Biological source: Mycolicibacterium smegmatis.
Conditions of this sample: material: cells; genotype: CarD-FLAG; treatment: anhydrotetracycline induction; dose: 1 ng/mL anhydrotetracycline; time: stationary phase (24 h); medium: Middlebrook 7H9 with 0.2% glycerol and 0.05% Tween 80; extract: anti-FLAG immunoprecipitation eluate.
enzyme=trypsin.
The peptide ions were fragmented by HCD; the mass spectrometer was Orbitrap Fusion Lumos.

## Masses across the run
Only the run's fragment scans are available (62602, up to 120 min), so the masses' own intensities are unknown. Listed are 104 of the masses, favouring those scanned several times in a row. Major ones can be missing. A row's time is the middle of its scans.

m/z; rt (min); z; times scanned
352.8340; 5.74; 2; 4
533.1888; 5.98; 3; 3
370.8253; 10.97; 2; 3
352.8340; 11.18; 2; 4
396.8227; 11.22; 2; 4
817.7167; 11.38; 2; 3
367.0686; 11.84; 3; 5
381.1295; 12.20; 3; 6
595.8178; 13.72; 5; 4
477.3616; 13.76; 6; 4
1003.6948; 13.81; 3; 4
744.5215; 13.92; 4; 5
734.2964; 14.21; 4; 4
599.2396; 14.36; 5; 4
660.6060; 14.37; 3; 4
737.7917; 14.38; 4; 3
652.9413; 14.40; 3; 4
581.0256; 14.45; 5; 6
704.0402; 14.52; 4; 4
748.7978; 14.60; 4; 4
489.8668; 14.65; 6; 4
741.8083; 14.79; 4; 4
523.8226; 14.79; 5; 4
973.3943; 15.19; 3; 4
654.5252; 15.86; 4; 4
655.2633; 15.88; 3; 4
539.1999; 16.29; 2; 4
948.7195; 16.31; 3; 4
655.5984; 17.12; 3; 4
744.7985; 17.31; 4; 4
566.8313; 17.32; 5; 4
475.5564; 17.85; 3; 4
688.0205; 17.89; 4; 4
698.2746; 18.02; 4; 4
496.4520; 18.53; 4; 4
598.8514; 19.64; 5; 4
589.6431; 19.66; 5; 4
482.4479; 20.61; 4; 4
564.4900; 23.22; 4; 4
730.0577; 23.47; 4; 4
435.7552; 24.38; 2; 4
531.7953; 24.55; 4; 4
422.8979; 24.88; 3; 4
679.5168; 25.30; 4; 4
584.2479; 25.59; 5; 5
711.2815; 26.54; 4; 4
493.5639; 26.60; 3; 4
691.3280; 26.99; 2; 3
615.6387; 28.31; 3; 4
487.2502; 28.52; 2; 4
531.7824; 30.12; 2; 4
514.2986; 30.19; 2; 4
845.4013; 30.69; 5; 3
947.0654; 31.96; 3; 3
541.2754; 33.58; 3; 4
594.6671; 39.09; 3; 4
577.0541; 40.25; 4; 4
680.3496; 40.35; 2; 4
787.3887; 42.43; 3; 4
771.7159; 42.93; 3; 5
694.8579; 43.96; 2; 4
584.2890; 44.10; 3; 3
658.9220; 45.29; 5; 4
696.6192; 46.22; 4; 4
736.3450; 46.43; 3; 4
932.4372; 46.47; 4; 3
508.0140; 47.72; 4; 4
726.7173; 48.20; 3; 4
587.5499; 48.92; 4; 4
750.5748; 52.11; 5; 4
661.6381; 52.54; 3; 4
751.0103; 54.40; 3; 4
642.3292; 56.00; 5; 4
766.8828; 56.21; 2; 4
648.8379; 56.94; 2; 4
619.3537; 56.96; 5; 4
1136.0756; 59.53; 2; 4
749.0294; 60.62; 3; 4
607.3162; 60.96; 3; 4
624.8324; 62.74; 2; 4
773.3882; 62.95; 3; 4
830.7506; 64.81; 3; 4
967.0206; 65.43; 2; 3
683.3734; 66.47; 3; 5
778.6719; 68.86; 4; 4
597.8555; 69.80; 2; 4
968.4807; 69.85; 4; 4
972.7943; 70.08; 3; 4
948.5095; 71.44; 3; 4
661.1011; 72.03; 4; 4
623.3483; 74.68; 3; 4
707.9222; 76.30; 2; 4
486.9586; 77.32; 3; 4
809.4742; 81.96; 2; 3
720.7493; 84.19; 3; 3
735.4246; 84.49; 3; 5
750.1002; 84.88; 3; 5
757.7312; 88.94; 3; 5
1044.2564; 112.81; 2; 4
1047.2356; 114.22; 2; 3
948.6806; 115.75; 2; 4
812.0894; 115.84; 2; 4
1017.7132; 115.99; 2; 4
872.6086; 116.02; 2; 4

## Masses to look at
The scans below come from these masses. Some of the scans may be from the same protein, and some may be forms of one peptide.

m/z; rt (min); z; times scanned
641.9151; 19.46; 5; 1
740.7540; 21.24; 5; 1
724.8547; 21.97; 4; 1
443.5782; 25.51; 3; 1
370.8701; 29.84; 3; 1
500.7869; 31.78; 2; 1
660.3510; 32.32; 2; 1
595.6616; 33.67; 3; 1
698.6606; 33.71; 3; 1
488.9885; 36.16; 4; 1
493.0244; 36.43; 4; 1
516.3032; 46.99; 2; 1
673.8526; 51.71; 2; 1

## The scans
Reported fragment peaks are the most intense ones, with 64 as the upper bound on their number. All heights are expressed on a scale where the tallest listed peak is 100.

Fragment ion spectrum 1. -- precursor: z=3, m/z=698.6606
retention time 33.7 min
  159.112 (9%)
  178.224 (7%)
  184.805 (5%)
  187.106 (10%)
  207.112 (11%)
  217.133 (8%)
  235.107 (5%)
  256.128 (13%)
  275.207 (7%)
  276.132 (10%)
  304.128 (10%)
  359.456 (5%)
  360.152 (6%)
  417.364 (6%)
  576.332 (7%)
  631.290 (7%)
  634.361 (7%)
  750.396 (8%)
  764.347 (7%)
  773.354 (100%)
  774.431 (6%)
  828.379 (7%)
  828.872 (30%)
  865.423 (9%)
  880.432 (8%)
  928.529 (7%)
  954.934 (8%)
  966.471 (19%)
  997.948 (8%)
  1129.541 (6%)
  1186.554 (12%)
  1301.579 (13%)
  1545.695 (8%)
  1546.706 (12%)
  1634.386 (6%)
Fragment ions:
  275.21 y2 +KK
  576.33 y5 +ATE
  750.40 y7 +SS
  865.42 y8 +D
  966.47 y9 +T
  1129.54 y10 +Y
  1186.55 y11 +G
  1301.58 y12 +D
  1545.70 y14 +PF
  773.35 y14^2+
  997.95 y18^2+
  187.11 b2 +VS
  764.35 y14-H2O^2+
  828.38 y15-H2O^2+
  828.87 y15-NH3^2+
  256.13 b3-H2O
  159.11 a2
  207.11 internal-SF-CO
  235.11 internal-SF
  276.13 internal-FQ
  360.15 internal-PFD
  1546.71 y14 isotope
Interpretation: VSSFQPFDGYTDSSATEKK, probability 99%
From: Fatty-acid-CoA ligase FadD6 (fadD6, I7GER0)

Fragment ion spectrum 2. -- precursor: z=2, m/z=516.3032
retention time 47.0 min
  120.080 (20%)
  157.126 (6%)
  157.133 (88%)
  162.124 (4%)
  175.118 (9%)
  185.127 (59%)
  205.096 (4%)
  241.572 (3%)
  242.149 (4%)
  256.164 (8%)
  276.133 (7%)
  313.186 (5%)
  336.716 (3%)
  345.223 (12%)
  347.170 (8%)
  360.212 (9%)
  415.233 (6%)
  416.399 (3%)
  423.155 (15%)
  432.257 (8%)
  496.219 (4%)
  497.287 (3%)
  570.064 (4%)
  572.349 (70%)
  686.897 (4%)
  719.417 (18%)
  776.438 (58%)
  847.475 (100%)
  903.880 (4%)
Fragment ions:
  175.12 y1 +R
  345.22 y3 +GL
  572.35 y6 +GGL
  719.42 y7 +F
  360.21 y7^2+
  776.44 y8 +G
  847.48 y9 +A
  185.13 b2 +AL
  256.16 b3 +A
  313.19 b4 +G
  157.13 a2
  205.10 internal-GF
  242.15 internal-LAG
  276.13 internal-AGF
  120.08 immonium F
Interpretation: ALAGFGGLGLR, probability 99%
From: Fatty-acid-CoA ligase FadD6 (fadD6, I7GER0)

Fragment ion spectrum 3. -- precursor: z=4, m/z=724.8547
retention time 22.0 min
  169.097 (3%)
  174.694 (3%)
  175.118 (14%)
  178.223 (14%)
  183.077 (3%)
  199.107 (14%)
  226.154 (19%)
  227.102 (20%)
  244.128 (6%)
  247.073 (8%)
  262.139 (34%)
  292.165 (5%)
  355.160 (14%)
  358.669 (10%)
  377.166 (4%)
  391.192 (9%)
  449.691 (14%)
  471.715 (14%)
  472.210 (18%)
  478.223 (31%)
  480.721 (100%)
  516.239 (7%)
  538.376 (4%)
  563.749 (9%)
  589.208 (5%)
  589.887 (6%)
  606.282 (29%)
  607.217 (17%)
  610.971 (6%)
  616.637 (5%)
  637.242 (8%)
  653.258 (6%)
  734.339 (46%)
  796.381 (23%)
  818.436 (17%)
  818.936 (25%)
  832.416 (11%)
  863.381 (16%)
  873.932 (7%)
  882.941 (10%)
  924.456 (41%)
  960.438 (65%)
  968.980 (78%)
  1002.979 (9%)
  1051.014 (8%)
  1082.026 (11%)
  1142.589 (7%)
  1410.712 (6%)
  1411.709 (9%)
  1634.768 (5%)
Fragment ions:
  175.12 y1 +R
  391.19 y3 +TD
  478.22 y4 +S
  606.28 y5 +Q
  734.34 y6 +Q
  863.38 y7 +E
  960.44 y8 +P
  480.72 y8^2+
  516.24 y9^2+ +A
  1051.01 y19^2+
  796.38 b8
  832.42 b16^2+
  882.94 b17^2+ +T
  968.98 b19^2+ +TA
  1082.03 b21^2+ +PE
  358.67 y6-H2O^2+
  471.72 y8-H2O^2+
  472.21 y8-NH3^2+
  873.93 b17-H2O^2+
  924.46 b18-H2O^2+
  169.10 internal-PA
  199.11 internal-TP
  226.15 internal-PK
  227.10 internal-EP
  355.16 internal-PEQ
Interpretation: GDEPKPATPIASERVDTTAPEQQSTDR, probability 90%
From: Sec-independent protein translocase protein TatA (tatA, A0QZ40)

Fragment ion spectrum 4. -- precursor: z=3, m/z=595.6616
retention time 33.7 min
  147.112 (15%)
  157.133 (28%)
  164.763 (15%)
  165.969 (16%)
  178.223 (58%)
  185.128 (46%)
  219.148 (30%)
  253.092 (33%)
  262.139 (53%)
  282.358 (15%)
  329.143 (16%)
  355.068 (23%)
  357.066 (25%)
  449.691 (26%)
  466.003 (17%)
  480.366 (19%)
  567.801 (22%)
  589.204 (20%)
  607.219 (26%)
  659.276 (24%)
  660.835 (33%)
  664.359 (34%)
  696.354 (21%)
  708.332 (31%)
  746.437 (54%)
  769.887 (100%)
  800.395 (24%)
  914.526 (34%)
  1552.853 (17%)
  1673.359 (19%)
Fragment ions:
  147.11 y1 +K
  746.44 y8
  914.53 y10 +PA
  664.36 y14^2+
  185.13 b2 +LA
  157.13 a2
Interpretation: LATTAPTTNPASASAVLAK, probability 90%
From: Fatty-acid-CoA ligase FadD6 (fadD6, I7GER0)

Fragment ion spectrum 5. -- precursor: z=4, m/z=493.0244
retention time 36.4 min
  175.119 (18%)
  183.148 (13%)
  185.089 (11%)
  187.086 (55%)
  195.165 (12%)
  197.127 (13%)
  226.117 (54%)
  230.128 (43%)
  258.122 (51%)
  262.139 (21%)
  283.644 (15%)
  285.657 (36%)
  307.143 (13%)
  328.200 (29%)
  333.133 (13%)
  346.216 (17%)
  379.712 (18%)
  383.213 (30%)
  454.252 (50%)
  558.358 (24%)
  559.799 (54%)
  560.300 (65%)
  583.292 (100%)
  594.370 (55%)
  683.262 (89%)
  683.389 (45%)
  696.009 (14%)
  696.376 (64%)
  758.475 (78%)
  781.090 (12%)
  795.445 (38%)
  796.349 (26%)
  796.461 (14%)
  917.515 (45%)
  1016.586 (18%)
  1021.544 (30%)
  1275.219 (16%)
Fragment ions:
  175.12 y1 +R
  383.21 y3 +AH
  454.25 y4 +A
  583.29 y5 +E
  696.38 y6 +I
  795.45 y7 +V
  1021.54 y9 +PE
  559.80 y10^2+ +P
  258.12 b2 +AW
  230.13 a2
  560.30 y10^2+ isotope
Interpretation: AWLQRPVPPEVIEAAHR, probability 99%
From: Uncharacterized protein (MSMEG_3383, A0QXQ1)

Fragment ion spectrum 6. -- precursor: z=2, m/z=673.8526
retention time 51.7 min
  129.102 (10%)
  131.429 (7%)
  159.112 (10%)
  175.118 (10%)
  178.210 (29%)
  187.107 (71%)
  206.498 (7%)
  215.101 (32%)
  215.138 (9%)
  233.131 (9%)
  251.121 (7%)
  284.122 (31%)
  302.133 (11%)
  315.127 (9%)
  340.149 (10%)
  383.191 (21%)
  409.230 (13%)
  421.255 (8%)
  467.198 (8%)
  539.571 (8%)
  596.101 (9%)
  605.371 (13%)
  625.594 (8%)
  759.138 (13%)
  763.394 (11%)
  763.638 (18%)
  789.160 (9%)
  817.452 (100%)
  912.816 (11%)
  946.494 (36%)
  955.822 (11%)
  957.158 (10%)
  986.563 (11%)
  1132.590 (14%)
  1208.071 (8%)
Fragment ions:
  175.12 y1 +R
  421.26 y3 +FV
  605.37 y5 +AI
  817.45 y7 +PD
  409.23 y7^2+
  946.49 y8 +E
  1132.59 y10 +SV
  215.10 b2 +DV
  302.13 b3 +S
  284.12 b3-H2O
  383.19 b4-H2O
  187.11 a2
Interpretation: DVSVEPDAIFVR, probability 99%
From: Transcriptional regulator, AraC family with amidase-like domain protein (MSMEI_3407, I7FEJ3)

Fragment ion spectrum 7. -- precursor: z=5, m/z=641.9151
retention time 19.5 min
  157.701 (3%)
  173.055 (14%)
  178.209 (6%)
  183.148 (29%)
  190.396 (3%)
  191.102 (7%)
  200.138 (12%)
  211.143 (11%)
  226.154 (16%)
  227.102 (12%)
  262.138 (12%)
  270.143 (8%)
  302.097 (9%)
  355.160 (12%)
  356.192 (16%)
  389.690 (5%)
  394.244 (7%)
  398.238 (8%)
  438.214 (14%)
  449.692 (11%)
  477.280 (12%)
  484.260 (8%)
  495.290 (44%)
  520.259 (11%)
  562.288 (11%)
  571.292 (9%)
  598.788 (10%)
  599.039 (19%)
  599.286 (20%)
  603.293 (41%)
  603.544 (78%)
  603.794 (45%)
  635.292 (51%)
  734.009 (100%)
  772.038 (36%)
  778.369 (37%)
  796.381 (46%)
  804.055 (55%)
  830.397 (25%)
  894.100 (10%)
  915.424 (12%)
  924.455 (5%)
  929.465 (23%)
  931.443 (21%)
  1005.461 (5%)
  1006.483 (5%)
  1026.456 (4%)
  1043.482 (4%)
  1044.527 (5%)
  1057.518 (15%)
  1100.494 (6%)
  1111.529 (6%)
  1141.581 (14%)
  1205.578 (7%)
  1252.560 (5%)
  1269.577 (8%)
Against scan 3, the neutral mass is about 309.15 Da heavier. Shared peaks include that scan's b8. Shifted by that mass, divided by the ion's charge: that scan's y1 to 484.26 (y4 here), y5 to 915.42 (y8 here), y6 to 1043.48 (y9 here), y8 to 1269.58 (y11 here), y8^2+ to 635.29 (y11^2+ here).
Fragment ions:
  191.10 y2 +TA
  484.26 y4 +RH
  599.29 y5 +D
  915.42 y8 +QST
  1043.48 y9 +Q
  1269.58 y11 +PE
  635.29 y11^2+
  734.01 y20^3+
  1205.58 y22^2+ +PI
  804.06 y22^3+
  173.06 b2 +GD
  302.10 b3 +E
  796.38 b8
  1026.46 y9-NH3
  1252.56 y11-NH3
  778.37 b8-H2O
  389.69 b8-H2O^2+
  438.21 b9-H2O^2+
  924.46 b18-H2O^2+
  183.15 internal-PI-CO
  211.14 internal-PI
  226.15 internal-PK
  227.10 internal-EP
  270.14 internal-PAT
  355.16 internal-PEQ
  394.24 internal-PKPA
  398.24 internal-KPAT
  495.29 internal-PKPAT
Interpretation: GDEPKPATPIASERVDTTAPEQQSTDRHTA, probability 90%
From: Sec-independent protein translocase protein TatA (tatA, A0QZ40)
Another precursor seems to contribute: NIQVQPTEEAR (2+), giving b3 356.19, y7 830.40, y8 929.47, y9 1057.52

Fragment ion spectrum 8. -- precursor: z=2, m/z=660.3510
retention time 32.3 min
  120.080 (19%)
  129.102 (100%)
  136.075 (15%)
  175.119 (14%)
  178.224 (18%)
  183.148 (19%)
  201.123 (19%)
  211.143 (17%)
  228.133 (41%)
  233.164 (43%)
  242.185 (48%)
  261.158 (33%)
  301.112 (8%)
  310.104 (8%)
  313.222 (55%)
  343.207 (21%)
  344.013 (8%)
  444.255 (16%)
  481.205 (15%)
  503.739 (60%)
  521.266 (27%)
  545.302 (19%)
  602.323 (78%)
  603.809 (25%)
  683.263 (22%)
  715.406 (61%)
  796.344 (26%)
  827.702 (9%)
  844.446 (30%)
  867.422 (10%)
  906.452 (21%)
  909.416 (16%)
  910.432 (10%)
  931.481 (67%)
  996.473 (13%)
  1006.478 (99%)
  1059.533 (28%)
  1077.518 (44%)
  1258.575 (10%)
Fragment ions:
  175.12 y1 +R
  343.21 y3 +PA
  444.26 y4 +T
  545.30 y5 +T
  602.32 y6 +G
  715.41 y7 +L
  844.45 y8 +E
  931.48 y9 +S
  1059.53 y10 +Q
  603.81 y11^2+ +F
  261.16 b2 +LF
  521.27 y10-H2O^2+
  233.16 a2
  120.08 immonium F
Interpretation: LFQSELGTTPAR, probability 99%
From: Transcriptional regulator, AraC family with amidase-like domain protein (MSMEI_3407, I7FEJ3)

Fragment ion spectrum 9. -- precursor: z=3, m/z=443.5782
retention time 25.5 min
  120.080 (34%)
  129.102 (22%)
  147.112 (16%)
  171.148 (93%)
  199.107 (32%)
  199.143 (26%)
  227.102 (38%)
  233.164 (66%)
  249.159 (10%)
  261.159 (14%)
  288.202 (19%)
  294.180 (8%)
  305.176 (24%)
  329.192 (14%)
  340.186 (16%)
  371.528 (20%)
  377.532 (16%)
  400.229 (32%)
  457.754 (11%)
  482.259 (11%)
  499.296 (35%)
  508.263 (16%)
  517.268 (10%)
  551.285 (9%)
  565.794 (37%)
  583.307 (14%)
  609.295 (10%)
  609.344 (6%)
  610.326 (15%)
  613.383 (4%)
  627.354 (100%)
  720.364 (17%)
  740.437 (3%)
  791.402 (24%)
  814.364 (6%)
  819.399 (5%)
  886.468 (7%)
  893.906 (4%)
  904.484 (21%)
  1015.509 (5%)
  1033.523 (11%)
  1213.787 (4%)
Fragment ions:
  147.11 y1 +K
  294.18 y2 +F
  482.26 y4 +ST
  583.31 y5 +T
  720.36 y6 +H
  791.40 y7 +A
  904.48 y8 +L
  1033.52 y9 +E
  517.27 y9^2+
  565.79 y10^2+ +P
  377.53 y10^3+
  199.14 b2 +VV
  129.10 y1-H2O
  886.47 y8-H2O
  1015.51 y9-H2O
  508.26 y9-H2O^2+
  171.15 a2
  340.19 internal-PEL
  120.08 immonium F
Interpretation: VVPELAHTSTFK, probability 99%
From: Fatty-acid-CoA ligase FadD6 (fadD6, I7GER0)
Another precursor seems to contribute: FIQVAGPR (2+), giving b2 261.16, y3 329.19, y4 400.23, y5 499.30, y6 627.35, y7 740.44

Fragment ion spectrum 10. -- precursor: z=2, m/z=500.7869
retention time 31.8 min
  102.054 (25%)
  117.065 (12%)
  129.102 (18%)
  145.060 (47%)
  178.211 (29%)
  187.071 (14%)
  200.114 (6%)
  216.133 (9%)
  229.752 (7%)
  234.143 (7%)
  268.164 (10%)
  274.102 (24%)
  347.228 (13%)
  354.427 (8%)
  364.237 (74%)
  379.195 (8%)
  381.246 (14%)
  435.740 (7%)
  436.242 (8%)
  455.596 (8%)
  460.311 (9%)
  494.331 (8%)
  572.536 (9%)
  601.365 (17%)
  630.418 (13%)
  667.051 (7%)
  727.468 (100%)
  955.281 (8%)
Fragment ions:
  234.14 y2 +SK
  347.23 y3 +L
  460.31 y4 +L
  630.42 y6 +GL
  727.47 y7 +P
  364.24 y7^2+
  145.06 b2 +SG
  274.10 b3 +E
  129.10 y1-H2O
  216.13 y2-H2O
  117.07 a2
  187.07 internal-GE
  268.16 internal-PGL
  381.25 internal-PGLL
  494.33 internal-PGLLL
  102.05 immonium E
Interpretation: SGEPGLLLSK, probability 99%
From: Fatty-acid-CoA ligase FadD6 (fadD6, I7GER0)

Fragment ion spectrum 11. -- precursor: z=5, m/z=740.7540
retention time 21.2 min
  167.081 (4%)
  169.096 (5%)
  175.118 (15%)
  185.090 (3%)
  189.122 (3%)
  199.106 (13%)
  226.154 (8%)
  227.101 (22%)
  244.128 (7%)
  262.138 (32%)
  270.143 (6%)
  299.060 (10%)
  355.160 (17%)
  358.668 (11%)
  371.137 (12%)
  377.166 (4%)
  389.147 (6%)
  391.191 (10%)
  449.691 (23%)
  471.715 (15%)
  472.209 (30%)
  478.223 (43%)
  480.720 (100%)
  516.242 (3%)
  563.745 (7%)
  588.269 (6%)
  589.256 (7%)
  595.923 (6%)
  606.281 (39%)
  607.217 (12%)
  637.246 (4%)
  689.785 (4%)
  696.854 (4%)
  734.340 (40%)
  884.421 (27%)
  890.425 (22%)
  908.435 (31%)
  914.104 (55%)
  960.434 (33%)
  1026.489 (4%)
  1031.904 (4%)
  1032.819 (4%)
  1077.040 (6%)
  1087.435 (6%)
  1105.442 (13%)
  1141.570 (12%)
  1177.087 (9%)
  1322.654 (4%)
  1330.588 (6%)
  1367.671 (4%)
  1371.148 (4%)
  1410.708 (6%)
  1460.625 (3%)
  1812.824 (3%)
Compared with scan 3, this peptide measures about 803.34 Da heavier. Recurring here: that scan's y1, y3, y4, y5, y6, y8, y8^2+ and y9^2+.
Fragment ions:
  175.12 y1 +R
  391.19 y3 +TD
  478.22 y4 +S
  606.28 y5 +Q
  734.34 y6 +Q
  960.43 y8 +PE
  480.72 y8^2+
  516.24 y9^2+ +A
  389.15 b3 +EMQ
  1105.44 b10
  1330.59 b12 +PK
  890.43 b25^3+
  914.10 b26^3+ +A
  588.27 y5-H2O
  589.26 y5-NH3
  358.67 y6-H2O^2+
  471.72 y8-H2O^2+
  472.21 y8-NH3^2+
  371.14 b3-H2O
  1087.44 b10-H2O
  169.10 internal-PA
  199.11 internal-TP
  226.15 internal-PK
  227.10 internal-EP
  270.14 internal-PAT
  355.16 internal-PEQ
Interpretation: EMQAESKGDEPKPATPIASERVDTTAPEQQSTDR, probability 90%
From: Sec-independent protein translocase protein TatA (tatA, A0QZ40)

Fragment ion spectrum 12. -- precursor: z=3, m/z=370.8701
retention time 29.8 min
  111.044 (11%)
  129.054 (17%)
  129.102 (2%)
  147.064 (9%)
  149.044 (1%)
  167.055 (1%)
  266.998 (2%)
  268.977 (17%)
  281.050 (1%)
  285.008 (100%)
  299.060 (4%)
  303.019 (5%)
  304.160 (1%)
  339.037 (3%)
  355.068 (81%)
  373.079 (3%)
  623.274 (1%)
Fragment ions:
  304.16 y2 +ER
  623.27 y5 +FGD
Interpretation: VFIKFGDER, probability 90%
From: Fatty-acid-CoA ligase FadD6 (fadD6, I7GER0)

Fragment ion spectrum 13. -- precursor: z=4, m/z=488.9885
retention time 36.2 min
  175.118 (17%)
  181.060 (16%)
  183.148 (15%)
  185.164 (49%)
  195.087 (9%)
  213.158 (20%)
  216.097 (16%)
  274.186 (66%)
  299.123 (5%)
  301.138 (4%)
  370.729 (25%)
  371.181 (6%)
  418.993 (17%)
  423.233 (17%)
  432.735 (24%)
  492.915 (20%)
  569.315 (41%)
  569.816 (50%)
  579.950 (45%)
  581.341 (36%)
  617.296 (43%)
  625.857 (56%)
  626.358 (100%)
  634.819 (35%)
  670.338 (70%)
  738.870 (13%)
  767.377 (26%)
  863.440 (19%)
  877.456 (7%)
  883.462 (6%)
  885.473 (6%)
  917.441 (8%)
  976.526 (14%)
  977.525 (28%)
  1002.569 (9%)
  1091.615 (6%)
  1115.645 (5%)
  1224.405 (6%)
Fragment ions:
  175.12 y1 +R
  423.23 y3 +TF
  432.74 y7^2+
  634.82 y11^2+
  670.34 y12^2+ +A
  738.87 y13^2+ +H
  492.92 y13^3+
  767.38 y14^2+ +G
  579.95 y16^3+ +GF
  216.10 b2 +SQ
  299.12 b6-NH3^2+
Interpretation: SQGFGHAAFADRLGDTFR, probability 90%
From: Fatty-acid-CoA ligase FadD6 (fadD6, I7GER0)

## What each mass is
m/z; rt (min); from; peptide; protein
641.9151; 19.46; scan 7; GDEPKPATPIASERVDTTAPEQQSTDRHTA; tatA
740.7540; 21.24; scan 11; EMQAESKGDEPKPATPIASERVDTTAPEQQSTDR; tatA
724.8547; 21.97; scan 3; GDEPKPATPIASERVDTTAPEQQSTDR; tatA
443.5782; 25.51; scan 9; VVPELAHTSTFK; fadD6
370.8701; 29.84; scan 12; VFIKFGDER; fadD6
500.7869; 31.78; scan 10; SGEPGLLLSK; fadD6
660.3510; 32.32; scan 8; LFQSELGTTPAR; Transcriptional regulator, AraC family with amidase-like domain protein (I7FEJ3)
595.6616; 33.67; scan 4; LATTAPTTNPASASAVLAK; fadD6
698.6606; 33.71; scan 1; VSSFQPFDGYTDSSATEKK; fadD6
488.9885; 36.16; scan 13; SQGFGHAAFADRLGDTFR; fadD6
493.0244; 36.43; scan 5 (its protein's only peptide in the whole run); AWLQRPVPPEVIEAAHR; Uncharacterized protein (A0QXQ1) (rests on one peptide)
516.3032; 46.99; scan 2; ALAGFGGLGLR; fadD6
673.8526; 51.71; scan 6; DVSVEPDAIFVR; Transcriptional regulator, AraC family with amidase-like domain protein (I7FEJ3)

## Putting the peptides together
- Scans 1, 2, 4, 9, 10, 12 and 13: 7 peptides of Fatty-acid-CoA ligase FadD6 (fadD6, I7GER0). These scans cover residues 63-71, 176-194, 222-232, 392-420, 441-458 and 533-544 of its 592 residues.
- Scans 3, 7 and 11: 3 peptides of Sec-independent protein translocase protein TatA (tatA, A0QZ40). These scans cover residues 45-81 of its 81 residues.
- Scans 6 and 8: 2 peptides of Transcriptional regulator, AraC family with amidase-like domain protein (MSMEI_3407, I7FEJ3). These scans cover residues 173-184 and 282-293 of its 353 residues.